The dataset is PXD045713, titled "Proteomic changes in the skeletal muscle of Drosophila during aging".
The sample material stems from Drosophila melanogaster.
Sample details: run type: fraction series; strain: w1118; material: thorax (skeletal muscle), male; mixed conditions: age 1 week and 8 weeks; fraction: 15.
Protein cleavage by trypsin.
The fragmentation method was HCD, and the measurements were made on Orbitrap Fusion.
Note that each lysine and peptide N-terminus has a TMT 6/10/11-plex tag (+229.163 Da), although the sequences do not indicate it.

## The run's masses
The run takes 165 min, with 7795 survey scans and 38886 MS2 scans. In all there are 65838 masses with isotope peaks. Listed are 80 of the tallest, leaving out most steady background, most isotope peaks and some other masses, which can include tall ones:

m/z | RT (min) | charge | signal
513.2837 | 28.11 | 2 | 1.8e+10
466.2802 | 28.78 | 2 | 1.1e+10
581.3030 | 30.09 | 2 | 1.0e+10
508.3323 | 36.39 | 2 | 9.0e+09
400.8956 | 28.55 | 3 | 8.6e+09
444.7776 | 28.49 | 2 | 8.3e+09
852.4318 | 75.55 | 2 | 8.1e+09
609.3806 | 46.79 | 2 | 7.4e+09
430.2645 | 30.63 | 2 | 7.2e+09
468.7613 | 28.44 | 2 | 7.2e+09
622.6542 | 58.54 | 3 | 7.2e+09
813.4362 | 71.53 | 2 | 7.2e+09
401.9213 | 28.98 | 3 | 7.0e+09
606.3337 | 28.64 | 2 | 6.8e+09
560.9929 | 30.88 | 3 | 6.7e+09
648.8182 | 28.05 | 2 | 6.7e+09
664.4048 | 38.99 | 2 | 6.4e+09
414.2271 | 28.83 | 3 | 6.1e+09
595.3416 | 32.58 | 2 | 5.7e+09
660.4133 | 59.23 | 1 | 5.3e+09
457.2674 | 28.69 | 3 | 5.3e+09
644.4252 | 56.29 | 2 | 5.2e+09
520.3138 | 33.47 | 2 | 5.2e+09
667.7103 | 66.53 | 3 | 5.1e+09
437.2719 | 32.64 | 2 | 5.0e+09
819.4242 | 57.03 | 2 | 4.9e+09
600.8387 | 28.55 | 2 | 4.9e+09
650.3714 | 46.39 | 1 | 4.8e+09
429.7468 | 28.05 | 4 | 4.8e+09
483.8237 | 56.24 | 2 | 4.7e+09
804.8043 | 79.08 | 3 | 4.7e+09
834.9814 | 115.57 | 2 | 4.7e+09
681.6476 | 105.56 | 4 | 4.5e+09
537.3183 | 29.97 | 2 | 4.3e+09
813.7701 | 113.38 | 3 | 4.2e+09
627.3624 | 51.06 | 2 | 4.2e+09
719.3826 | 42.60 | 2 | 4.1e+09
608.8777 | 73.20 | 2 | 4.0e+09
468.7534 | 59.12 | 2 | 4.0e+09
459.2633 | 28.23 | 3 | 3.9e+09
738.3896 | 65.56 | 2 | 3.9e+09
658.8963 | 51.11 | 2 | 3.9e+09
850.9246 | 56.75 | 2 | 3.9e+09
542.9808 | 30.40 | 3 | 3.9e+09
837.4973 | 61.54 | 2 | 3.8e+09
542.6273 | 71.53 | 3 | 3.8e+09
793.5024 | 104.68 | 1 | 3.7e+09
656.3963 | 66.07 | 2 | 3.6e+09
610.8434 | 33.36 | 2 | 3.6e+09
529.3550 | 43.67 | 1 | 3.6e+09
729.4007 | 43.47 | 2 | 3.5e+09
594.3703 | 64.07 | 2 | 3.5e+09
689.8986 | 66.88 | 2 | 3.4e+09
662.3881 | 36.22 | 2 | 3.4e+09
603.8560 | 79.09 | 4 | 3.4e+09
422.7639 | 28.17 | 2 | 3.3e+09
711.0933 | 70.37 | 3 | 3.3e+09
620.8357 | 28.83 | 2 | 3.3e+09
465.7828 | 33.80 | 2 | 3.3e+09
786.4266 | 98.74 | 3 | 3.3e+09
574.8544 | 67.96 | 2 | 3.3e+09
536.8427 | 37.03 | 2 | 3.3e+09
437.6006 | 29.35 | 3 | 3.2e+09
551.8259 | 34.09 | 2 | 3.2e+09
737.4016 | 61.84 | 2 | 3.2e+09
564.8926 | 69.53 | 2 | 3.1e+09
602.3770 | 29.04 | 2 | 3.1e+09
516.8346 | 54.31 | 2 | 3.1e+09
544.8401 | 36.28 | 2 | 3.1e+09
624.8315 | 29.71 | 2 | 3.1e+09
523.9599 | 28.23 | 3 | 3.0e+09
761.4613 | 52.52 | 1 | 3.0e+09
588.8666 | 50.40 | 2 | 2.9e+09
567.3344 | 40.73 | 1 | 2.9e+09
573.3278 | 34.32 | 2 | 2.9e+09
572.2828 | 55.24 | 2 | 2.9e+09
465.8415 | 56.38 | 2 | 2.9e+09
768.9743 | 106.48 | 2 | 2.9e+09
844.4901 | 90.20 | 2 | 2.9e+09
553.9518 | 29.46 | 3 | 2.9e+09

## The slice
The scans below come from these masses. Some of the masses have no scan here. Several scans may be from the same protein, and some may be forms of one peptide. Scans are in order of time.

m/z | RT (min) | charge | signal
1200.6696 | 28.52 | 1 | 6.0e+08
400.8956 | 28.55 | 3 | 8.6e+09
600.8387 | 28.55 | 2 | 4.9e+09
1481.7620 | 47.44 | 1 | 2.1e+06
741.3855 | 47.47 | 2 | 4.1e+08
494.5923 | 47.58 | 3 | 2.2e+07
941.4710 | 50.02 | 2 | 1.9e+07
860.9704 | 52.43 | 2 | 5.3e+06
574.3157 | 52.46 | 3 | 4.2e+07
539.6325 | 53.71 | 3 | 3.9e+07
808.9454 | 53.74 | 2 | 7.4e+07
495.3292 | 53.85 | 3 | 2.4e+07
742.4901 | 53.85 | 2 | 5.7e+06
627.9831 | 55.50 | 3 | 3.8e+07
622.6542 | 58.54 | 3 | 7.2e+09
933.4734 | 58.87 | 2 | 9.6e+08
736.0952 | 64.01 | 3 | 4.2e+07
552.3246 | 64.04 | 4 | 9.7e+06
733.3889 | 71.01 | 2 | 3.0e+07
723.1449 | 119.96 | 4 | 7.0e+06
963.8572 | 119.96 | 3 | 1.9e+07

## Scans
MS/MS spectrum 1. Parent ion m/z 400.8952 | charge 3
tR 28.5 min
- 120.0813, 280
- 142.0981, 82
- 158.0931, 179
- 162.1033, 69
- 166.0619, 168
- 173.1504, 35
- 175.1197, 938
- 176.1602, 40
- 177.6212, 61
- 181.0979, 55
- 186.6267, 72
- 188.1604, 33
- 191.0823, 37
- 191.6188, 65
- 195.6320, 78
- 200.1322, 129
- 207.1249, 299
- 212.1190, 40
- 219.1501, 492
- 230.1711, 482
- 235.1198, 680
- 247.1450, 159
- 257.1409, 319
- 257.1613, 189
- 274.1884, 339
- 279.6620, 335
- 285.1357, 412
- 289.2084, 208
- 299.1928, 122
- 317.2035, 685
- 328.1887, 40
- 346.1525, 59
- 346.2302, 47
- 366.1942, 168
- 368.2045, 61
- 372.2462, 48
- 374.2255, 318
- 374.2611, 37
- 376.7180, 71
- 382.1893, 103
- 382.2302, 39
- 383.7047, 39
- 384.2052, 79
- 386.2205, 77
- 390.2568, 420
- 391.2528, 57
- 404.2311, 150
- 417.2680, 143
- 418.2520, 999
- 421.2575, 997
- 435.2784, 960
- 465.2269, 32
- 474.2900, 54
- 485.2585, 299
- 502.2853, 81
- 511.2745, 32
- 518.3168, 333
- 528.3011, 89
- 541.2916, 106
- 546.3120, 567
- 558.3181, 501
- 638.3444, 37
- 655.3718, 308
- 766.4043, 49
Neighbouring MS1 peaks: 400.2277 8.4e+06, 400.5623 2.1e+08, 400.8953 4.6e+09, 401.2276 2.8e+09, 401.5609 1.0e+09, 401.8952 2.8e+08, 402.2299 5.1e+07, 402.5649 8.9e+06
Sequence: STQPHFVR (confident)
From: Myosin heavy chain, muscle (Mhc, P05661)
Annotated peaks: 120.0813 (immonium F) | 158.0931 (y(1)-17) | 175.1197 (y(1)) | 207.1249 (int. PH-28) | 219.1501 (int. FV-28) | 230.1711 (cleaved tag) | 235.1198 (int. PH) | 247.1450 (int. FV) | 257.1409 (int. HF-28) | 257.1613 (y(2)-17) | 274.1884 (y(2)) | 279.6620 (y(4)^2) | 285.1357 (int. HF) | 289.2084 (a(1)) | 317.2035 (b(1)) | 328.1887 (y(5)^2) | 382.1893 (int. PHF) | 383.7047 (y(6)-17^2) | 384.2052 (int. HFV) | 390.2568 (a(2)) | 404.2311 (y(3)-17) | 418.2520 (b(2)) | 421.2575 (y(3)) | 518.3168 (a(3)) | 528.3011 (b(3)-18) | 541.2916 (y(4)-17) | 546.3120 (b(3)) | 558.3181 (y(4)) | 638.3444 (y(5)-17) | 655.3718 (y(5)) | 766.4043 (y(6)-17)

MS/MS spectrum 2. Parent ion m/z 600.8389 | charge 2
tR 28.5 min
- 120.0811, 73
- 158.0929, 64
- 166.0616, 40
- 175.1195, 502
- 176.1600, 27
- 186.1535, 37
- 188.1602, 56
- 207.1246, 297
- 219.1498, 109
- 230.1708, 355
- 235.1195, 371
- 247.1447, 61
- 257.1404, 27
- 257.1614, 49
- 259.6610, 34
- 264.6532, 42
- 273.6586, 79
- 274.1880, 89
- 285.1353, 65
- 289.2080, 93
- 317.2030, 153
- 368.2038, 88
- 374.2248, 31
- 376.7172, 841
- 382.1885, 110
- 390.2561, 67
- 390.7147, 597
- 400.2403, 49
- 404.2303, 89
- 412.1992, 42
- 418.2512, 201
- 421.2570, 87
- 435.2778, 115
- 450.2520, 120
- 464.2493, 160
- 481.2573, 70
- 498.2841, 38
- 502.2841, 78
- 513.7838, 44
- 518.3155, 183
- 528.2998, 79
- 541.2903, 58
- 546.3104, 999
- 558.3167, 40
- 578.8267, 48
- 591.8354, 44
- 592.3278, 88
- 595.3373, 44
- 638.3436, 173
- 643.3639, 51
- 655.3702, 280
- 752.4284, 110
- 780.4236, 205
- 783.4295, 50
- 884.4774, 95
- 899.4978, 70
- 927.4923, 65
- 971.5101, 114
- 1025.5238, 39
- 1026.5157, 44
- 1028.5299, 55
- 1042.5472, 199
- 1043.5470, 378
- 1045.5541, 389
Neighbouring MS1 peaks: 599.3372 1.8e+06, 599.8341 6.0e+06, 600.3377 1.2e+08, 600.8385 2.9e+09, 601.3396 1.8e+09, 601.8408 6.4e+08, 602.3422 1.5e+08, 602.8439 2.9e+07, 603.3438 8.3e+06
Same neutral mass as scan 1, in a different charge state and at about the same time. The peaks in common include scan 1's b(1), b(2), b(3), y(1), y(2), y(3), y(4) and y(5).
Sequence: STQPHFVR (confident)
From: Myosin heavy chain, muscle (Mhc, P05661)
Annotated peaks: 120.0811 (immonium F) | 158.0929 (y(1)-17) | 175.1195 (y(1)) | 207.1246 (int. PH-28) | 219.1498 (int. FV-28) | 230.1708 (cleaved tag) | 235.1195 (int. PH) | 247.1447 (int. FV) | 257.1404 (int. HF-28) | 257.1614 (y(2)-17) | 274.1880 (y(2)) | 285.1353 (int. HF) | 289.2080 (a(1)) | 317.2030 (b(1)) | 382.1885 (int. PHF) | 390.2561 (a(2)) | 390.7147 (b(5)^2) | 400.2403 (b(2)-18) | 404.2303 (y(3)-17) | 418.2512 (b(2)) | 421.2570 (y(3)) | 464.2493 (b(6)^2) | 481.2573 (int. PHFV) | 513.7838 (b(7)^2) | 518.3155 (a(3)) | 528.2998 (b(3)-18) | 541.2903 (y(4)-17) | 546.3104 (b(3)) | 558.3167 (y(4)) | 591.8354 (precursor-18^2) | 592.3278 (precursor-17^2) | 638.3436 (y(5)-17) | 643.3639 (b(4)) | 655.3702 (y(5)) | 752.4284 (a(5)) | 780.4236 (b(5)) | 783.4295 (y(6)) | 884.4774 (y(7)) | 899.4978 (a(6)) | 927.4923 (b(6))

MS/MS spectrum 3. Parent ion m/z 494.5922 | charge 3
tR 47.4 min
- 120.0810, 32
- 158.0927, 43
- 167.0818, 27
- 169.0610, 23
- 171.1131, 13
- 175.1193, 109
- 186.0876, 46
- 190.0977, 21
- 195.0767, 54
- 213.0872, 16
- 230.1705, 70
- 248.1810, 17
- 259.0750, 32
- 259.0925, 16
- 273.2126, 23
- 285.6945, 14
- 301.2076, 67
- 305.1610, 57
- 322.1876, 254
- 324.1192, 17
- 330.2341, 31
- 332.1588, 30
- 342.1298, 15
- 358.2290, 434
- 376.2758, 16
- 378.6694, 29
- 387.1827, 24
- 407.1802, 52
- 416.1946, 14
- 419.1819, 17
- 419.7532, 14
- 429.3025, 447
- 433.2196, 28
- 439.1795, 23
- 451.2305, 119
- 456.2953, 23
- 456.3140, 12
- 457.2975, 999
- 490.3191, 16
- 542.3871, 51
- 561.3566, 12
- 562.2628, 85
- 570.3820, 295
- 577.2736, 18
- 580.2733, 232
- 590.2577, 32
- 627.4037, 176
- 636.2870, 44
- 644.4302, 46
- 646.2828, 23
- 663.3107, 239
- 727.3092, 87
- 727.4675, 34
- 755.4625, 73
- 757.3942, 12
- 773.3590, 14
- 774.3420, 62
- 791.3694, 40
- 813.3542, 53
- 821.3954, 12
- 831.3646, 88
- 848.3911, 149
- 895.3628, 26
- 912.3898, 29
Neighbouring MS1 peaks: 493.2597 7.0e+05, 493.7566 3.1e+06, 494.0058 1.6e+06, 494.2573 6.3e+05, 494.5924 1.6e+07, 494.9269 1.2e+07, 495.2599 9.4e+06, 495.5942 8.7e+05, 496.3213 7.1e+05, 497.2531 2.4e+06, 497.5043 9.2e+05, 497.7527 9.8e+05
Sequence: AGVLGQM[Oxidation]EEFR (confident)
From: Myosin heavy chain, muscle (Mhc, P05661)
Annotated peaks: 120.0810 (immonium F) | 158.0927 (y(1)-17) | 171.1131 (int. LG) | 175.1193 (y(1)) | 186.0876 (int. GQ) | 230.1705 (cleaved tag) | 259.0925 (int. EE) | 273.2126 (a(1)) | 301.2076 (b(1)) | 305.1610 (y(2)-17) | 322.1876 (y(2)) | 330.2341 (a(2)) | 358.2290 (b(2)) | 419.1819 (y(6)-18^2) | 429.3025 (a(3)) | 433.2196 (y(3)-18) | 451.2305 (y(3)) | 457.2975 (b(3)) | 542.3871 (a(4)) | 562.2628 (y(4)-18) | 570.3820 (b(4)) | 580.2733 (y(4)) | 627.4037 (b(5)) | 663.3107 (y(5)-64) | 727.3092 (y(5)) | 727.4675 (a(6)) | 755.4625 (b(6)) | 791.3694 (y(6)-64) | 848.3911 (y(7)-64) | 895.3628 (y(7)-17) | 912.3898 (y(7))

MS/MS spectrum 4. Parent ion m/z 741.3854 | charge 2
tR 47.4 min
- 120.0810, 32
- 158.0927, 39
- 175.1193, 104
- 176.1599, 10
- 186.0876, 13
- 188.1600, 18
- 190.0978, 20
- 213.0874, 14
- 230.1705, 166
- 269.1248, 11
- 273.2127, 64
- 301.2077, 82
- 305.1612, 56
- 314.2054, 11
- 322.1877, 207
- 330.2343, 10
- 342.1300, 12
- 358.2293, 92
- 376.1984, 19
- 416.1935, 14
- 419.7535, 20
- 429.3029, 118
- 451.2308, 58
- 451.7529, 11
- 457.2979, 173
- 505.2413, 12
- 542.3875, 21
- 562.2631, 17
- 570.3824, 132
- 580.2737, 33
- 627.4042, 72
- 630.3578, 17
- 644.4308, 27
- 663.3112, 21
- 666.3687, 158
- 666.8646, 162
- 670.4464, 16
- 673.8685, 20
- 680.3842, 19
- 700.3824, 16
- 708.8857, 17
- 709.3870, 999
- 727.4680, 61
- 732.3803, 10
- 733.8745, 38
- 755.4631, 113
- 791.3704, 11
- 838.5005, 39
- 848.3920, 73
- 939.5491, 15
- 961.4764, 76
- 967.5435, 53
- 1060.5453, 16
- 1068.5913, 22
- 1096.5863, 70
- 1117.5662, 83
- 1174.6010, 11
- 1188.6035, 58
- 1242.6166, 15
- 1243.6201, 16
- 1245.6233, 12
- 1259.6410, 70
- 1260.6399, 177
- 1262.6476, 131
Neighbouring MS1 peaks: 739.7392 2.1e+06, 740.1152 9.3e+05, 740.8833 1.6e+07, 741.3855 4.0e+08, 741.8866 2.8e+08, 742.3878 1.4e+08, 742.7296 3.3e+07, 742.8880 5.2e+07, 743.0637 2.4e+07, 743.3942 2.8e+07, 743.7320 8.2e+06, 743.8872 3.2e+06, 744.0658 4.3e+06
Same neutral mass as scan 3, in a different charge state and at about the same time. Shared peaks include that scan's b(3), b(4), b(5), b(6), y(1), y(2), y(3) and y(4).
Sequence: AGVLGQM[Oxidation]EEFR (confident)
From: Myosin heavy chain, muscle (Mhc, P05661)
Annotated peaks: 120.0810 (immonium F) | 158.0927 (y(1)-17) | 175.1193 (y(1)) | 230.1705 (cleaved tag) | 273.2127 (a(1)) | 301.2077 (b(1)) | 305.1612 (y(2)-17) | 322.1877 (y(2)) | 330.2343 (a(2)) | 358.2293 (b(2)) | 429.3029 (a(3)) | 451.2308 (y(3)) | 457.2979 (b(3)) | 542.3875 (a(4)) | 562.2631 (y(4)-18) | 570.3824 (b(4)) | 580.2737 (y(4)) | 627.4042 (b(5)) | 663.3112 (y(5)-64) | 709.3870 (precursor-64^2) | 727.4680 (a(6)) | 732.3803 (precursor-18^2) | 755.4631 (b(6)) | 791.3704 (y(6)-64) | 838.5005 (b(7)-64) | 848.3920 (y(7)-64) | 961.4764 (y(8)-64) | 967.5435 (b(8)-64) | 1060.5453 (y(9)-64) | 1096.5863 (b(9)-64) | 1117.5662 (y(10)-64)

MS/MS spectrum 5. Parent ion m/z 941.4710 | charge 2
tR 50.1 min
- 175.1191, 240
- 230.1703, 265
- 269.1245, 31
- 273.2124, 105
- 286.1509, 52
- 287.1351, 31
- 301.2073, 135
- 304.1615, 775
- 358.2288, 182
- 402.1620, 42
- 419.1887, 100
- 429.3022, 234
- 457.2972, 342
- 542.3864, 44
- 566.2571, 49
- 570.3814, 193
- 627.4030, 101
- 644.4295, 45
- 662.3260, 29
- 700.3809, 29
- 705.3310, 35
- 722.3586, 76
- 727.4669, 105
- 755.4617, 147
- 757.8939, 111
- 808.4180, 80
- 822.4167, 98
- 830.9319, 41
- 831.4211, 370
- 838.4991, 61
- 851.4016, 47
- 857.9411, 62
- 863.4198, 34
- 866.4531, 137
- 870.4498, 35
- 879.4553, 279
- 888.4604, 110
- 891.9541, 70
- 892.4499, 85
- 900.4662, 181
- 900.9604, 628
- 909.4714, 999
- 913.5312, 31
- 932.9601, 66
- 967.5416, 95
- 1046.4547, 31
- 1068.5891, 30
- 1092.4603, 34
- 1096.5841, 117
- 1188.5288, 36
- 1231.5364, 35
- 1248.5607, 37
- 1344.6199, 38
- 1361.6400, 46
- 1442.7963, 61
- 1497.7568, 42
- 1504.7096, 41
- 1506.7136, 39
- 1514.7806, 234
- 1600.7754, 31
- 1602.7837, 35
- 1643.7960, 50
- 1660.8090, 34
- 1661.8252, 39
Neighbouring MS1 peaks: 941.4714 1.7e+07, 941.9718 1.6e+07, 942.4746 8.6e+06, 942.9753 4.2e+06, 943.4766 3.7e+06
Against scan 4, the neutral mass is about 400.17 Da heavier. Shared peaks include that scan's b(1), b(2), b(3), b(4), b(5), b(6) and y(1). Shifted by that mass: that scan's y(2) to 722.3586 (y(5) here), y(3) to 851.4016 (y(6) here).
Sequence: AGVLGQM[Oxidation]EEFRDER (confident)
From: Myosin heavy chain, muscle (Mhc, P05661)
Annotated peaks: 175.1191 (y(1)) | 230.1703 (cleaved tag) | 273.2124 (a(1)) | 286.1509 (y(2)-18) | 287.1351 (y(2)-17) | 301.2073 (b(1)) | 304.1615 (y(2)) | 358.2288 (b(2)) | 402.1620 (y(3)-17) | 419.1887 (y(3)) | 429.3022 (a(3)) | 457.2972 (b(3)) | 542.3864 (a(4)) | 570.3814 (b(4)) | 627.4030 (b(5)) | 705.3310 (y(5)-17) | 722.3586 (y(5)) | 727.4669 (a(6)) | 755.4617 (b(6)) | 838.4991 (b(7)-64) | 851.4016 (y(6)) | 909.4714 (precursor-64^2) | 932.9601 (precursor-17^2) | 967.5416 (b(8)-64) | 1096.5841 (b(9)-64) | 1248.5607 (y(10)-64) | 1361.6400 (y(11)-64) | 1506.7136 (y(12)-18) | 1514.7806 (b(12)-64)

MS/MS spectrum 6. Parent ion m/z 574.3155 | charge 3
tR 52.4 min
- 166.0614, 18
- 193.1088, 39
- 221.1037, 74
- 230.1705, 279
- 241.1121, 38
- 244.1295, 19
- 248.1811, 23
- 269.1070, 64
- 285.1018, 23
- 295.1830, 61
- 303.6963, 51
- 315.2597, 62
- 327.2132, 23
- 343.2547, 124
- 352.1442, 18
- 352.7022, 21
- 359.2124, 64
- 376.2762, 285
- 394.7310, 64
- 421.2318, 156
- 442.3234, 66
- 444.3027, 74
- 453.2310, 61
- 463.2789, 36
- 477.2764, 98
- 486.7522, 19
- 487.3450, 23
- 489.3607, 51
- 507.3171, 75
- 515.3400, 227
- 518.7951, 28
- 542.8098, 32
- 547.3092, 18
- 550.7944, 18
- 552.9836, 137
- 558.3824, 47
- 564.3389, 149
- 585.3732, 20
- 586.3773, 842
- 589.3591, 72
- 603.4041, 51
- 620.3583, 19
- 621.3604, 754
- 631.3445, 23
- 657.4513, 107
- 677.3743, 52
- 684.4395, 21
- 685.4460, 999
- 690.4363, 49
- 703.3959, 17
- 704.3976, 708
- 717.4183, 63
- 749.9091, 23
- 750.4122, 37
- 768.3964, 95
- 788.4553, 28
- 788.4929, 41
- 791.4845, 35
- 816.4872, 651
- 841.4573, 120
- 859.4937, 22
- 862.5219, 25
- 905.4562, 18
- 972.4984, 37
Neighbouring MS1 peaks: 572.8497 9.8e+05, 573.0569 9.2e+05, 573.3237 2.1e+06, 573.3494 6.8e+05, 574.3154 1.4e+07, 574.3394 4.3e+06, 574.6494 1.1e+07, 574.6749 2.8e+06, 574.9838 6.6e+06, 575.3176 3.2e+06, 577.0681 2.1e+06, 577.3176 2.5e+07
Sequence: ITAAVMHM[Oxidation]GGMK (confident)
From: Myosin heavy chain, muscle (Mhc, P05661)
Annotated peaks: 230.1705 (cleaved tag) | 241.1121 (int. MH-28) | 244.1295 (int. TAA) | 269.1070 (int. MH) | 285.1018 (int. HM[Oxidation]) | 315.2597 (a(1)) | 343.2547 (b(1)) | 376.2762 (y(1)) | 421.2318 (y(6)-64^2) | 444.3027 (b(2)) | 453.2310 (y(6)^2) | 477.2764 (b(7)^2) | 487.3450 (a(3)) | 507.3171 (y(2)) | 515.3400 (b(3)) | 547.3092 (y(3)-17) | 550.7944 (b(8)^2) | 552.9836 (precursor-64^3) | 558.3824 (a(4)) | 564.3389 (y(3)) | 586.3773 (b(4)) | 621.3604 (y(4)) | 657.4513 (a(5)) | 685.4460 (b(5)) | 704.3976 (y(5)-64) | 768.3964 (y(5)) | 788.4929 (a(6)) | 816.4872 (b(6)) | 841.4573 (y(6)-64) | 905.4562 (y(6)) | 972.4984 (y(7)-64)
Likely co-fragmented peptide: IVM[Oxidation]QAAATSNLK (3+, m/z 574.34): 442.3234 (b(2)) | 489.3607 (y(2)) | 589.3591 (b(3)) | 603.4041 (y(3)) | 690.4363 (y(4)) | 717.4183 (b(4)) | 788.4553 (b(5)) | 791.4845 (y(5)) | 859.4937 (b(6)) | 862.5219 (y(6))

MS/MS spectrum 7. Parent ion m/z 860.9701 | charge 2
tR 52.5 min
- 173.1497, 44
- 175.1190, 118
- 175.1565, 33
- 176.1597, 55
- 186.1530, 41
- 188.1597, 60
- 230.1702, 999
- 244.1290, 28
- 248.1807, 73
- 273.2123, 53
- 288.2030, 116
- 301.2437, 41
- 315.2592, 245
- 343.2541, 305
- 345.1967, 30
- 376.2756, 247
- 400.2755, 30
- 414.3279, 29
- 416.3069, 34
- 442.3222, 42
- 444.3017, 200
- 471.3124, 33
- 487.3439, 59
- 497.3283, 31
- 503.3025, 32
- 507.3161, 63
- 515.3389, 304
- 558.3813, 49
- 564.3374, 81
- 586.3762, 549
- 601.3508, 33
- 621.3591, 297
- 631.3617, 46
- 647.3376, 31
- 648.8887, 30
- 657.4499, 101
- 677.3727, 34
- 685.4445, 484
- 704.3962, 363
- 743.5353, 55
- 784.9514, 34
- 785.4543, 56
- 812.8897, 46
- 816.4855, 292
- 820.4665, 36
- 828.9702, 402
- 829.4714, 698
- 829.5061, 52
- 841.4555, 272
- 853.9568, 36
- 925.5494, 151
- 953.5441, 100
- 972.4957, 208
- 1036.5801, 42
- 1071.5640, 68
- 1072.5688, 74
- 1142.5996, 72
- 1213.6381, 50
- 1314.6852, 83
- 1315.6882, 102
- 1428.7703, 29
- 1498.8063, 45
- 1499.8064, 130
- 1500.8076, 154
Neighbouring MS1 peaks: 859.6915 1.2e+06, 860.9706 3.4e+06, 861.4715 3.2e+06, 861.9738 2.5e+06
Same neutral mass as scan 6, in a different charge state and at about the same time. The peaks in common include scan 6's b(3), b(4), b(5), b(6), y(1), y(2), y(3) and y(4).
Sequence: ITAAVMHM[Oxidation]GGMK (confident)
From: Myosin heavy chain, muscle (Mhc, P05661)
Annotated peaks: 230.1702 (cleaved tag) | 244.1290 (int. TAA) | 315.2592 (a(1)) | 343.2541 (b(1)) | 376.2756 (y(1)) | 416.3069 (a(2)) | 444.3017 (b(2)) | 487.3439 (a(3)) | 497.3283 (b(3)-18) | 507.3161 (y(2)) | 515.3389 (b(3)) | 558.3813 (a(4)) | 564.3374 (y(3)) | 586.3762 (b(4)) | 621.3591 (y(4)) | 657.4499 (a(5)) | 685.4445 (b(5)) | 704.3962 (y(5)-64) | 816.4855 (b(6)) | 828.9702 (precursor-64^2) | 829.4714 (precursor-64^2+i) | 841.4555 (y(6)-64) | 925.5494 (a(7)) | 953.5441 (b(7)) | 972.4957 (y(7)-64) | 1036.5801 (b(8)-64) | 1071.5640 (y(8)-64) | 1072.5688 (y(8)-64+i) | 1142.5996 (y(9)-64) | 1213.6381 (y(10)-64) | 1314.6852 (y(11)-64) | 1315.6882 (y(11)-64+i)

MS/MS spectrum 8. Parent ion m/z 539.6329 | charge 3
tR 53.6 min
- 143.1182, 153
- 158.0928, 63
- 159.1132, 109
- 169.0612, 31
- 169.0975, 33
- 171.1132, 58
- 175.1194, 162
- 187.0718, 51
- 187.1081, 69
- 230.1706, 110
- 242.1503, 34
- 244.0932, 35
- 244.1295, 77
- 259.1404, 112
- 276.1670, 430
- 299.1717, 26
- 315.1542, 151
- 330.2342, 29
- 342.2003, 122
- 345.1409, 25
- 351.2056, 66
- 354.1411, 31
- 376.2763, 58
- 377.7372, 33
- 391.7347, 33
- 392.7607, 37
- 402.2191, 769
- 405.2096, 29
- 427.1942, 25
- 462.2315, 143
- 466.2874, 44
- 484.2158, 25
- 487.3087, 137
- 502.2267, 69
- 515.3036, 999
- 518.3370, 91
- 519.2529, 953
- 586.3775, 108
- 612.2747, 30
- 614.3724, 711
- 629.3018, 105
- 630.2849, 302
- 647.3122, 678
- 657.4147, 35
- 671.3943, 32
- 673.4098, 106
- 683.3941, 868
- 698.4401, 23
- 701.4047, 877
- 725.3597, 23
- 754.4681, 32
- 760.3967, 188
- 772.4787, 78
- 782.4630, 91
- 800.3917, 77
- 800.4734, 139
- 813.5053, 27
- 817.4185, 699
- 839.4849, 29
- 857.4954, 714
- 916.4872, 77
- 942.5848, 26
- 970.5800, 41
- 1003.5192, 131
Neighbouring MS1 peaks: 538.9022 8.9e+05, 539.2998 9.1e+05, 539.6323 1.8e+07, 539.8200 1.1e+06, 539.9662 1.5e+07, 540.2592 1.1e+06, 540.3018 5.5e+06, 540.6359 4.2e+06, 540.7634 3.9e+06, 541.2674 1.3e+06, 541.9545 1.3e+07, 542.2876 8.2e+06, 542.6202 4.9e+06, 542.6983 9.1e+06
Sequence: GDIVSVGLQGGETR (confident)
From: a variant or close relative of Myosin heavy chain, muscle (Mhc, P05661)
Annotated peaks: 143.1182 (int. GL-28) | 158.0928 (y(1)-17) | 159.1132 (int. VS-28) | 169.0612 (int. GE-18) | 169.0975 (int. VS-18) | 171.1132 (int. GL) | 175.1194 (y(1)) | 187.0718 (int. GE) | 187.1081 (int. VS) | 230.1706 (cleaved tag) | 242.1503 (int. LQ) | 244.0932 (int. GGE) | 244.1295 (int. SVG) | 259.1404 (y(2)-17) | 276.1670 (y(2)) | 299.1717 (int. GLQ) | 315.1542 (y(6)-18^2) | 345.1409 (int. GGET) | 402.2191 (b(2)) | 405.2096 (y(3)) | 462.2315 (y(4)) | 487.3087 (a(3)) | 502.2267 (y(5)-17) | 515.3036 (b(3)) | 519.2529 (y(5)) | 586.3775 (a(4)) | 614.3724 (b(4)) | 629.3018 (y(6)-18) | 630.2849 (y(6)-17) | 647.3122 (y(6)) | 673.4098 (a(5)) | 683.3941 (b(5)-18) | 701.4047 (b(5)) | 760.3967 (y(7)) | 772.4787 (a(6)) | 782.4630 (b(6)-18) | 800.3917 (y(8)-17) | 800.4734 (b(6)) | 817.4185 (y(8)) | 839.4849 (b(7)-18) | 857.4954 (b(7)) | 916.4872 (y(9)) | 942.5848 (a(8)) | 970.5800 (b(8)) | 1003.5192 (y(10))

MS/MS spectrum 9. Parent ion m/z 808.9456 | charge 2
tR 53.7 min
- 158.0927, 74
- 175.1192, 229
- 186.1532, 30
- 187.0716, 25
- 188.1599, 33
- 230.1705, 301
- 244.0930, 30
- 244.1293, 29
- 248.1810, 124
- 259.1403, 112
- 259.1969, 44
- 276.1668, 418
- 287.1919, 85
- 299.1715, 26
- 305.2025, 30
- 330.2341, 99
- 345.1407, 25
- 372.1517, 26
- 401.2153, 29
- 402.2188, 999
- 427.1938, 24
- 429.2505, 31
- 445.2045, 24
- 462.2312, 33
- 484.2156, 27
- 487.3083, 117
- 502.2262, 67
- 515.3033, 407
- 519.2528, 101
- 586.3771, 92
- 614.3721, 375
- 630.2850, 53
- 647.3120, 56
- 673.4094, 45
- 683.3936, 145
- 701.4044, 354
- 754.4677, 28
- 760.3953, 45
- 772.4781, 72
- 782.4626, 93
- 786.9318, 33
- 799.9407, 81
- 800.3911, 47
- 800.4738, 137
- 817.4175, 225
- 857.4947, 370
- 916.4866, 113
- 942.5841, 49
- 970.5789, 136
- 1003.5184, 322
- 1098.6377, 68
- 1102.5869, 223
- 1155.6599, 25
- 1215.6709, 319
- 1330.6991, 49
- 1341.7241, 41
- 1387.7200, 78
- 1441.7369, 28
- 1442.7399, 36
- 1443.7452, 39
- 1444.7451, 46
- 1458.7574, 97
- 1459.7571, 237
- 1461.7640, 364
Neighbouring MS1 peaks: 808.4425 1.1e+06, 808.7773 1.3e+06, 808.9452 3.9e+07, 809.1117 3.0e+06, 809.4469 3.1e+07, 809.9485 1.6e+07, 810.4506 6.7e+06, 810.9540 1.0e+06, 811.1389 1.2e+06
The same neutral mass as scan 8, in a different charge state and at about the same time. The peaks in common include scan 8's y(2), y(4), y(5), y(6), y(7), y(8), y(9) and y(10).
Sequence: GDIVSVGLQGGETR (confident)
From: a variant or close relative of Myosin heavy chain, muscle (Mhc, P05661)
Annotated peaks: 158.0927 (y(1)-17) | 175.1192 (y(1)) | 187.0716 (int. GE) | 230.1705 (cleaved tag) | 244.0930 (int. GGE) | 244.1293 (int. SVG) | 259.1403 (y(2)-17) | 259.1969 (a(1)) | 276.1668 (y(2)) | 287.1919 (b(1)) | 299.1715 (int. GLQ) | 345.1407 (int. GGET) | 372.1517 (int. QGGE) | 402.2188 (b(2)) | 445.2045 (y(4)-17) | 462.2312 (y(4)) | 487.3083 (a(3)) | 502.2262 (y(5)-17) | 515.3033 (b(3)) | 519.2528 (y(5)) | 586.3771 (a(4)) | 614.3721 (b(4)) | 630.2850 (y(6)-17) | 647.3120 (y(6)) | 673.4094 (a(5)) | 683.3936 (b(5)-18) | 701.4044 (b(5)) | 760.3953 (y(7)) | 772.4781 (a(6)) | 782.4626 (b(6)-18) | 799.9407 (precursor-18^2) | 800.3911 (y(8)-17) | 800.4738 (b(6)) | 817.4175 (y(8)) | 857.4947 (b(7)) | 916.4866 (y(9)) | 942.5841 (a(8)) | 970.5789 (b(8)) | 1003.5184 (y(10)) | 1098.6377 (b(9)) | 1102.5869 (y(11)) | 1155.6599 (b(10)) | 1215.6709 (y(12)) | 1330.6991 (y(13)) | 1341.7241 (b(12))

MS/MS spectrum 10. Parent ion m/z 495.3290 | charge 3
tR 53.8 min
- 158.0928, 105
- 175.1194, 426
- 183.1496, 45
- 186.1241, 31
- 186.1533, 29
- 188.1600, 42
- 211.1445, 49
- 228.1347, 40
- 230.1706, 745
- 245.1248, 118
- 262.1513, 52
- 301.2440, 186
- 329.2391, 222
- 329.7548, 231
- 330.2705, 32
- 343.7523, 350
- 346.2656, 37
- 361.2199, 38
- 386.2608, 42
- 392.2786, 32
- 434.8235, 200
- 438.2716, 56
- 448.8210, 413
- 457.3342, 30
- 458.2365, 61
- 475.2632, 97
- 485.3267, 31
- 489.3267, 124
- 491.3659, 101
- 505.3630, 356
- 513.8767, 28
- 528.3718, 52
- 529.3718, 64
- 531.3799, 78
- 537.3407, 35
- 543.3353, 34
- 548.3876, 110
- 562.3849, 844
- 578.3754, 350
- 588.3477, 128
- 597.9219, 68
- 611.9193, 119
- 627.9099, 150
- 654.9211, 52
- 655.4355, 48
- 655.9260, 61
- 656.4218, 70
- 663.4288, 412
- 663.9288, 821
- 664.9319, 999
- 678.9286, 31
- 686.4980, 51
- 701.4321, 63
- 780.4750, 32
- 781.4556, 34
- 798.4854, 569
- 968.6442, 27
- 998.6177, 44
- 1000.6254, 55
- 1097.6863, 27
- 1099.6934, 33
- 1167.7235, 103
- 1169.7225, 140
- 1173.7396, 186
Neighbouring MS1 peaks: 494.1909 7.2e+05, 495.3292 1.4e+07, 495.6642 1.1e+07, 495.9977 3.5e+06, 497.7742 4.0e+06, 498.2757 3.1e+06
Sequence: VKPLLNVSR (confident)
From: Myosin heavy chain, muscle (Mhc, P05661)
Annotated peaks: 158.0928 (y(1)-17) | 175.1194 (y(1)) | 183.1496 (int. PL-28) | 211.1445 (int. PL) | 228.1347 (int. LN) | 230.1706 (cleaved tag) | 245.1248 (y(2)-17) | 262.1513 (y(2)) | 301.2440 (a(1)) | 329.2391 (b(1)) | 343.7523 (b(2)^2) | 361.2199 (y(3)) | 392.2786 (b(3)^2) | 438.2716 (int. PLLN) | 448.8210 (b(4)^2) | 458.2365 (y(4)-17) | 475.2632 (y(4)) | 489.3267 (precursor-18^3) | 505.3630 (b(5)^2) | 537.3407 (int. PLLNV) | 562.3849 (b(6)^2) | 578.3754 (y(8)^2) | 588.3477 (y(5)) | 611.9193 (b(7)^2) | 655.4355 (b(8)^2) | 686.4980 (b(2)) | 701.4321 (y(6)) | 780.4750 (y(7)-18) | 781.4556 (y(7)-17) | 798.4854 (y(7))

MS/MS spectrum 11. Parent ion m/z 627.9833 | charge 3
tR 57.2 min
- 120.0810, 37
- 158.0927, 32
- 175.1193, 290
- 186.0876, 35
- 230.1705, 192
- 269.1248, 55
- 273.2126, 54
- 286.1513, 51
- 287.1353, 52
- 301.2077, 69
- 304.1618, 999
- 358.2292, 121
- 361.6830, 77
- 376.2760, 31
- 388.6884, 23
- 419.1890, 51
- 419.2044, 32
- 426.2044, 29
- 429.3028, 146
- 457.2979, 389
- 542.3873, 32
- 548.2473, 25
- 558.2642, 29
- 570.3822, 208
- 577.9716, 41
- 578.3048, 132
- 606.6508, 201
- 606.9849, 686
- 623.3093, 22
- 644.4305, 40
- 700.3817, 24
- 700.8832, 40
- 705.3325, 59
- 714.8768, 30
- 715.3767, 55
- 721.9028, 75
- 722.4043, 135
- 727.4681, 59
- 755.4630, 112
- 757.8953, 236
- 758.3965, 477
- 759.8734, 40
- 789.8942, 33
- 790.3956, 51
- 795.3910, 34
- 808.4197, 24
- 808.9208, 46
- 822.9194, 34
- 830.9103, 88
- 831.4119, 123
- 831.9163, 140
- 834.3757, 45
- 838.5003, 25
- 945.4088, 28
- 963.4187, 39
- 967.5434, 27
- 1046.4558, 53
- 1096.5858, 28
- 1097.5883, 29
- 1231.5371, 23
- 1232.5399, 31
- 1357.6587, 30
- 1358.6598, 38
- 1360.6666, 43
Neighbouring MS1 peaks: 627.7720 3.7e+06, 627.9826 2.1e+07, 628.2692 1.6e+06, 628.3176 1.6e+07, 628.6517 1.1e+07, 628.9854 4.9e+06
The same neutral mass as scan 5, in a different charge state, but 7 min later. Shared peaks include scan 5's b(1), b(2), b(3), b(4), b(6), y(1), y(2) and y(3).
Sequence: AGVLGQM[Oxidation]EEFRDER (confident)
From: Myosin heavy chain, muscle (Mhc, P05661)
Annotated peaks: 120.0810 (immonium F) | 158.0927 (y(1)-17) | 175.1193 (y(1)) | 186.0876 (int. GQ) | 230.1705 (cleaved tag) | 273.2126 (a(1)) | 286.1513 (y(2)-18) | 287.1353 (y(2)-17) | 301.2077 (b(1)) | 304.1618 (y(2)) | 358.2292 (b(2)) | 361.6830 (y(5)^2) | 419.1890 (y(3)) | 419.2044 (int. FRD) | 426.2044 (y(6)^2) | 429.3028 (a(3)) | 457.2979 (b(3)) | 542.3873 (a(4)) | 548.2473 (int. EFRD) | 558.2642 (y(4)-17) | 570.3822 (b(4)) | 606.6508 (precursor-64^3) | 705.3325 (y(5)-17) | 727.4681 (a(6)) | 755.4630 (b(6)) | 789.8942 (b(12)^2) | 790.3956 (b(12)^2+i) | 834.3757 (y(6)-17) | 838.5003 (b(7)-64) | 963.4187 (y(7)-17) | 967.5434 (b(8)-64) | 1096.5858 (b(9)-64) | 1097.5883 (b(9)-64+i)

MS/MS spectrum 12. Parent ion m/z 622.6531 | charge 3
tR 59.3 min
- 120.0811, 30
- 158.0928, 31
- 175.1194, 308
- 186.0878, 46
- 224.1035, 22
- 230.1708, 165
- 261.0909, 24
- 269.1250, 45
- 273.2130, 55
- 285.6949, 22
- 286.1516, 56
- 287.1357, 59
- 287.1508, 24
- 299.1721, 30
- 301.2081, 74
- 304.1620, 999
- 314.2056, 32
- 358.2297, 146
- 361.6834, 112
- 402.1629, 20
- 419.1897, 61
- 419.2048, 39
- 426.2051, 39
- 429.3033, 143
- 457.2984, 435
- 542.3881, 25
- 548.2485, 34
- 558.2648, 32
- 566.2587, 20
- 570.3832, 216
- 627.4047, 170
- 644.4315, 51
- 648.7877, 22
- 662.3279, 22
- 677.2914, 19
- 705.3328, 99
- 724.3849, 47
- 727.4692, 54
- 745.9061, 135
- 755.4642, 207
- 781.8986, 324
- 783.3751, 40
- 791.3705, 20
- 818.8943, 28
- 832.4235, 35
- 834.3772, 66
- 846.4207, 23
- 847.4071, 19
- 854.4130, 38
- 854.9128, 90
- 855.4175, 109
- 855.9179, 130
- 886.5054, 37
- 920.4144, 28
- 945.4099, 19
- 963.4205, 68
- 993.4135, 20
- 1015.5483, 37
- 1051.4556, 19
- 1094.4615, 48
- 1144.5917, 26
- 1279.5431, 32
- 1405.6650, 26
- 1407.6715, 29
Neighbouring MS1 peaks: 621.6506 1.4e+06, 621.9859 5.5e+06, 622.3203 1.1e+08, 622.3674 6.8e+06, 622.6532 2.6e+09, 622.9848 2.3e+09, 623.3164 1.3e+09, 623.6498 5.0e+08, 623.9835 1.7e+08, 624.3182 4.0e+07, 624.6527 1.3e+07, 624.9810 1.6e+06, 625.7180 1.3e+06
Compared with scan 5, this peptide measures about 15.99 Da lighter. The peaks in common include scan 5's b(2), b(3), b(4), b(5), b(6), y(1), y(2) and y(3).
Sequence: AGVLGQMEEFRDER (confident)
From: Myosin heavy chain, muscle (Mhc, P05661)
Annotated peaks: 120.0811 (immonium F) | 158.0928 (y(1)-17) | 175.1194 (y(1)) | 186.0878 (int. GQ) | 230.1708 (cleaved tag) | 261.0909 (int. ME) | 273.2130 (a(1)) | 286.1516 (y(2)-18) | 287.1357 (y(2)-17) | 299.1721 (int. LGQ) | 301.2081 (b(1)) | 304.1620 (y(2)) | 358.2297 (b(2)) | 361.6834 (y(5)^2) | 402.1629 (y(3)-17) | 419.1897 (y(3)) | 419.2048 (int. FRD) | 426.2051 (y(6)^2) | 429.3033 (a(3)) | 457.2984 (b(3)) | 542.3881 (a(4)) | 548.2485 (int. EFRD) | 558.2648 (y(4)-17) | 570.3832 (b(4)) | 627.4047 (b(5)) | 648.7877 (y(10)^2) | 705.3328 (y(11)^2) | 724.3849 (b(11)^2) | 727.4692 (a(6)) | 755.4642 (b(6)) | 781.8986 (b(12)^2) | 783.3751 (y(13)^2) | 834.3772 (y(6)-17) | 846.4207 (b(13)^2) | 886.5054 (b(7)) | 963.4205 (y(7)-17) | 1015.5483 (b(8)) | 1094.4615 (y(8)-17) | 1144.5917 (b(9)) | 1279.5431 (y(10)-17)

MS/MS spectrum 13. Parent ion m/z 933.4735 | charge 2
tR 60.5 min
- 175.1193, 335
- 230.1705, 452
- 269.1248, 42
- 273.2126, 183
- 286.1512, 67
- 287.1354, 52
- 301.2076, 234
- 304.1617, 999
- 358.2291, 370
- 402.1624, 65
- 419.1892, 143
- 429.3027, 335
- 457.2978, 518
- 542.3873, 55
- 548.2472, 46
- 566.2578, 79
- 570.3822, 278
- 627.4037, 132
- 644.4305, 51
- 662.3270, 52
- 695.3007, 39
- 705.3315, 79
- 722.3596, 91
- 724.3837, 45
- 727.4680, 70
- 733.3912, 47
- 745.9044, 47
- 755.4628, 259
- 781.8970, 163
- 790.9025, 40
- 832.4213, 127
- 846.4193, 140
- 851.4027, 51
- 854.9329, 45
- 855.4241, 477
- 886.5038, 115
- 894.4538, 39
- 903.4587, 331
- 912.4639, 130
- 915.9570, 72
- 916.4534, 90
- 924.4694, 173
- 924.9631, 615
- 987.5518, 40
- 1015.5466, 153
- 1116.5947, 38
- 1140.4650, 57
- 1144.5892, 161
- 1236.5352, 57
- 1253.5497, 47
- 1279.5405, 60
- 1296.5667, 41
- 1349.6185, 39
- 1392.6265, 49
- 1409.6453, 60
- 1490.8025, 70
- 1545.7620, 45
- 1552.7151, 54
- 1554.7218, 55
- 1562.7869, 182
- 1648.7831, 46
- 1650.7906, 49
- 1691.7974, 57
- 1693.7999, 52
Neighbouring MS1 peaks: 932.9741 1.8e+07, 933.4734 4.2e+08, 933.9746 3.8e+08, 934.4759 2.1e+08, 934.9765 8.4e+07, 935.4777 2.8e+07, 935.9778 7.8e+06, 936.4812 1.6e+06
The same neutral mass as scan 12, in a different charge state. The peaks in common include scan 12's b(9), b(11)^2, b(12)^2, b(13)^2, y(1), y(2), y(3) and y(11)^2.
Sequence: AGVLGQMEEFRDER (confident)
From: Myosin heavy chain, muscle (Mhc, P05661)
Annotated peaks: 175.1193 (y(1)) | 230.1705 (cleaved tag) | 273.2126 (a(1)) | 286.1512 (y(2)-18) | 287.1354 (y(2)-17) | 301.2076 (b(1)) | 304.1617 (y(2)) | 358.2291 (b(2)) | 402.1624 (y(3)-17) | 419.1892 (y(3)) | 429.3027 (a(3)) | 457.2978 (b(3)) | 542.3873 (a(4)) | 548.2472 (int. EFRD) | 570.3822 (b(4)) | 627.4037 (b(5)) | 705.3315 (y(11)^2) | 722.3596 (y(5)) | 724.3837 (b(11)^2) | 727.4680 (a(6)) | 755.4628 (b(6)) | 781.8970 (b(12)^2) | 846.4193 (b(13)^2) | 851.4027 (y(6)) | 886.5038 (b(7)) | 924.4694 (precursor-18^2) | 924.9631 (precursor-17^2) | 987.5518 (a(8)) | 1015.5466 (b(8)) | 1116.5947 (a(9)) | 1144.5892 (b(9)) | 1279.5405 (y(10)-17) | 1296.5667 (y(10)) | 1392.6265 (y(11)-17) | 1409.6453 (y(11)) | 1545.7620 (b(12)-17) | 1562.7869 (b(12))

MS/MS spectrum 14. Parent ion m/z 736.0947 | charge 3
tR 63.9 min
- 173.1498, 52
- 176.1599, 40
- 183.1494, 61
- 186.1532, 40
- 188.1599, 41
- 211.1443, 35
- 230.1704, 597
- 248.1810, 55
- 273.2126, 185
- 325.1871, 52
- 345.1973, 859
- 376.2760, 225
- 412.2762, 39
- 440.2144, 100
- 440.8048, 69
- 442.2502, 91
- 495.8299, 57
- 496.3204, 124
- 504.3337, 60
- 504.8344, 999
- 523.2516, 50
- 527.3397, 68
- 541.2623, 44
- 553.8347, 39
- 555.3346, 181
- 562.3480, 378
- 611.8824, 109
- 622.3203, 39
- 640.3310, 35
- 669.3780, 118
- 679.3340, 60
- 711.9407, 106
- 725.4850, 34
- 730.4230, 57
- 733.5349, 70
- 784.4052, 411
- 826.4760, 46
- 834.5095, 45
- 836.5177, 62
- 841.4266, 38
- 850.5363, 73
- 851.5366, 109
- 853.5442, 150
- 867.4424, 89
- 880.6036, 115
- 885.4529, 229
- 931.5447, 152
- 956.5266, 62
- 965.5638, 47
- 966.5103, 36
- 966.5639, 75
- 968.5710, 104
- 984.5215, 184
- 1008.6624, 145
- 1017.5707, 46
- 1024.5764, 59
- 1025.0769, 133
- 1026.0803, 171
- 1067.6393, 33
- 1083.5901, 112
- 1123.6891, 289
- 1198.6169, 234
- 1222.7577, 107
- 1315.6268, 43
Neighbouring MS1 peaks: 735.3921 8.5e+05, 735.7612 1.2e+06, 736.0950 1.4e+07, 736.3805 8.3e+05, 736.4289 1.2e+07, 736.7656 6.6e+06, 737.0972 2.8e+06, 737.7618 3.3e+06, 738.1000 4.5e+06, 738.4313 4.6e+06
Sequence: DPLNDTVVDQFKK (confident)
From: Myosin heavy chain, muscle (Mhc, P05661)
Annotated peaks: 183.1494 (int. PL-28) | 211.1443 (int. PL) | 230.1704 (cleaved tag) | 325.1871 (int. PLN) | 345.1973 (b(1)) | 376.2760 (y(1)) | 440.2144 (int. PLND) | 440.8048 (y(3)^2) | 442.2502 (b(2)) | 496.3204 (y(4)-17^2) | 504.8344 (y(4)^2) | 527.3397 (a(3)) | 541.2623 (int. PLNDT) | 553.8347 (y(5)-17^2) | 555.3346 (b(3)) | 562.3480 (y(5)^2) | 611.8824 (y(6)^2) | 640.3310 (int. PLNDTV) | 669.3780 (b(4)) | 711.9407 (y(8)^2) | 730.4230 (precursor-17^3) | 733.5349 (y(2)) | 784.4052 (b(5)) | 826.4760 (y(10)^2) | 867.4424 (b(6)-18) | 880.6036 (y(3)) | 885.4529 (b(6)) | 931.5447 (y(12)^2) | 956.5266 (a(7)) | 966.5103 (b(7)-18) | 984.5215 (b(7)) | 1008.6624 (y(4)) | 1083.5901 (b(8)) | 1123.6891 (y(5)) | 1198.6169 (b(9)) | 1222.7577 (y(6))

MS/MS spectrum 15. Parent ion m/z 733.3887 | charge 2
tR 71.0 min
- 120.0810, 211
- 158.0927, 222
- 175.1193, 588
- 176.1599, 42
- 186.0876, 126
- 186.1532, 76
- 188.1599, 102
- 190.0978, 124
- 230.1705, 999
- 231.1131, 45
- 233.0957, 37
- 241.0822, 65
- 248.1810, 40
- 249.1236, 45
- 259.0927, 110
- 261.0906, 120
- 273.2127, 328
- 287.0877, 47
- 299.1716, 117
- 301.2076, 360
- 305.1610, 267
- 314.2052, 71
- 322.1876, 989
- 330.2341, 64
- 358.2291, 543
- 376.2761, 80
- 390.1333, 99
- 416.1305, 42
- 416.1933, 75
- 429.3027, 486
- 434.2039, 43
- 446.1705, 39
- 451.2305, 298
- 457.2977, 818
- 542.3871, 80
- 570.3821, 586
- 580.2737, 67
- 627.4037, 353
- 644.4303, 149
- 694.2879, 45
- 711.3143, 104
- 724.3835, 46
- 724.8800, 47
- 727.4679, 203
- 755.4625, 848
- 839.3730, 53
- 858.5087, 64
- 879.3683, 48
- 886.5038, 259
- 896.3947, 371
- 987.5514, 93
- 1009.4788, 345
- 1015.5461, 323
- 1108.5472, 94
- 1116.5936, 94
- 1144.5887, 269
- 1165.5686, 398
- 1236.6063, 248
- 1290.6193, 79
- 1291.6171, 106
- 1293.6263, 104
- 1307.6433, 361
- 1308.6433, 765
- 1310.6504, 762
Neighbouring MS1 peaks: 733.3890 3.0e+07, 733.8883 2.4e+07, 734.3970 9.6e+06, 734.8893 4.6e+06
Against scan 3, this peptide measures about 15.99 Da lighter. The peaks in common include scan 3's b(3), b(4), b(5), b(6), y(1), y(2), y(3) and y(4). Shifted by that mass: that scan's y(5) to 711.3143, y(7) to 896.3947.
Sequence: AGVLGQMEEFR (confident)
From: Myosin heavy chain, muscle (Mhc, P05661)
Annotated peaks: 120.0810 (immonium F) | 158.0927 (y(1)-17) | 175.1193 (y(1)) | 186.0876 (int. GQ) | 230.1705 (cleaved tag) | 233.0957 (int. ME-28) | 241.0822 (int. EE-18) | 259.0927 (int. EE) | 261.0906 (int. ME) | 273.2127 (a(1)) | 299.1716 (int. LGQ) | 301.2076 (b(1)) | 305.1610 (y(2)-17) | 322.1876 (y(2)) | 330.2341 (a(2)) | 358.2291 (b(2)) | 390.1333 (int. MEE) | 429.3027 (a(3)) | 434.2039 (y(3)-17) | 446.1705 (int. GQME) | 451.2305 (y(3)) | 457.2977 (b(3)) | 542.3871 (a(4)) | 570.3821 (b(4)) | 580.2737 (y(4)) | 627.4037 (b(5)) | 694.2879 (y(5)-17) | 711.3143 (y(5)) | 724.3835 (precursor-18^2) | 724.8800 (precursor-17^2) | 727.4679 (a(6)) | 755.4625 (b(6)) | 839.3730 (y(6)) | 858.5087 (a(7)) | 879.3683 (y(7)-17) | 886.5038 (b(7)) | 896.3947 (y(7)) | 987.5514 (a(8)) | 1009.4788 (y(8)) | 1015.5461 (b(8)) | 1108.5472 (y(9)) | 1116.5936 (a(9)) | 1144.5887 (b(9)) | 1165.5686 (y(10))

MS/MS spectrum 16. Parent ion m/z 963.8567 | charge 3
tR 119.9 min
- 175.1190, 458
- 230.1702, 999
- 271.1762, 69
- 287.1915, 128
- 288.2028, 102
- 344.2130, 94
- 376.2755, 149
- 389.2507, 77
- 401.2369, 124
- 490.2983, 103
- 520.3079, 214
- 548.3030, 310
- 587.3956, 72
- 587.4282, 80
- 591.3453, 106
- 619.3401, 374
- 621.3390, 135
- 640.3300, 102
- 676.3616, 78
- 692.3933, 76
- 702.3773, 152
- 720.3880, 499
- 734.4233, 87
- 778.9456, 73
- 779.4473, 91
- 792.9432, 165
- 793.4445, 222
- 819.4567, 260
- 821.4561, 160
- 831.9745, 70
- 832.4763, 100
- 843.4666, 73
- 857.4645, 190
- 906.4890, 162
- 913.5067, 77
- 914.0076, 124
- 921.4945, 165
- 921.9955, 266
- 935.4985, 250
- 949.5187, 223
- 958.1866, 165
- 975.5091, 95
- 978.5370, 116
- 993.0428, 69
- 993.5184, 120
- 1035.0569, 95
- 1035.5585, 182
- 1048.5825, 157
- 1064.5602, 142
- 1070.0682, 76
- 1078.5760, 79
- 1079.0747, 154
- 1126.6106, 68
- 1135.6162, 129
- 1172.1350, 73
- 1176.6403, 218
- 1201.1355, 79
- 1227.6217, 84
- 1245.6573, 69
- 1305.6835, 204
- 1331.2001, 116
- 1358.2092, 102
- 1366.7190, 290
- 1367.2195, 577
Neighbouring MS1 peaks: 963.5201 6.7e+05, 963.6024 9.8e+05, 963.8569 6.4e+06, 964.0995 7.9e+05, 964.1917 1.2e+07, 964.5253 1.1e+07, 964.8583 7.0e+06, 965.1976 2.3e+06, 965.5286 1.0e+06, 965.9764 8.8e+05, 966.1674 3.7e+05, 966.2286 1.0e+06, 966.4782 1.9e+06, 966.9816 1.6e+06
Sequence: GGGFATVSSAYKEQLNSLMTTLR (confident)
From: Myosin heavy chain, muscle (Mhc, P05661)
Annotated peaks: 175.1190 (y(1)) | 230.1702 (cleaved tag) | 271.1762 (y(2)-17) | 287.1915 (b(1)) | 288.2028 (y(2)) | 344.2130 (b(2)) | 389.2507 (y(3)) | 401.2369 (b(3)) | 490.2983 (y(4)) | 520.3079 (a(4)) | 548.3030 (b(4)) | 591.3453 (a(5)) | 619.3401 (b(5)) | 621.3390 (y(5)) | 692.3933 (a(6)) | 702.3773 (b(6)-18) | 720.3880 (b(6)) | 734.4233 (y(6)) | 792.9432 (b(12)^2) | 793.4445 (b(12)^2+i) | 819.4567 (b(7)) | 821.4561 (y(7)) | 831.9745 (y(12)^2) | 832.4763 (y(12)^2+i) | 857.4645 (b(13)^2) | 906.4890 (b(8)) | 913.5067 (y(13)^2) | 914.0076 (y(13)^2+i) | 921.4945 (b(14)^2) | 921.9955 (b(14)^2+i) | 935.4985 (y(8)) | 958.1866 (precursor-17^3) | 975.5091 (b(9)-18) | 993.5184 (b(9)) | 1035.0569 (b(16)^2) | 1035.5585 (b(16)^2+i) | 1048.5825 (y(9)) | 1064.5602 (b(10)) | 1070.0682 (b(17)-17^2) | 1078.5760 (b(17)^2) | 1079.0747 (b(17)^2+i) | 1126.6106 (b(18)-17^2) | 1176.6403 (y(10)) | 1227.6217 (b(11)) | 1305.6835 (y(11))

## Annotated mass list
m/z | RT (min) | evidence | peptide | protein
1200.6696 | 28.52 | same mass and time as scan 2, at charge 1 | STQPHFVR | Mhc
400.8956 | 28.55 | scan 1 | STQPHFVR | Mhc
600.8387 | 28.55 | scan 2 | STQPHFVR | Mhc
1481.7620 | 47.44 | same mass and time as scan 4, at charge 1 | AGVLGQM[Oxidation]EEFR | Mhc
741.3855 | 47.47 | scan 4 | AGVLGQM[Oxidation]EEFR | Mhc
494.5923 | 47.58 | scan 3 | AGVLGQM[Oxidation]EEFR | Mhc
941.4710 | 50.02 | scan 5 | AGVLGQM[Oxidation]EEFRDER | Mhc
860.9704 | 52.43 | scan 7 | ITAAVMHM[Oxidation]GGMK | Mhc
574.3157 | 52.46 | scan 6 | ITAAVMHM[Oxidation]GGMK | Mhc
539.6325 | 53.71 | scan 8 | GDIVSVGLQGGETR | a variant or close relative of Mhc
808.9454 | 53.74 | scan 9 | GDIVSVGLQGGETR | a variant or close relative of Mhc
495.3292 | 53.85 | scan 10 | VKPLLNVSR | Mhc
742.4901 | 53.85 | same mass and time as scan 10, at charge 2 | VKPLLNVSR | Mhc
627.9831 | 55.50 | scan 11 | AGVLGQM[Oxidation]EEFRDER | Mhc
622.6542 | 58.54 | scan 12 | AGVLGQMEEFRDER | Mhc
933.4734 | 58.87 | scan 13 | AGVLGQMEEFRDER | Mhc
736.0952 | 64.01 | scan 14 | DPLNDTVVDQFKK | Mhc
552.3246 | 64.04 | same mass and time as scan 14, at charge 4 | DPLNDTVVDQFKK | Mhc
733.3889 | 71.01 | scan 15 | AGVLGQMEEFR | Mhc
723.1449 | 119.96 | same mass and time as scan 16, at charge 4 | GGGFATVSSAYKEQLNSLMTTLR | Mhc
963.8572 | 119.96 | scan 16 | GGGFATVSSAYKEQLNSLMTTLR | Mhc

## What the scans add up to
- Scans 1, 2, 3, 4, 5, 6, 7, 8, 9, 10, 11, 12, 13, 14, 15 and 16: 8 peptides of Myosin heavy chain, muscle (Mhc, P05661) or of its close relatives.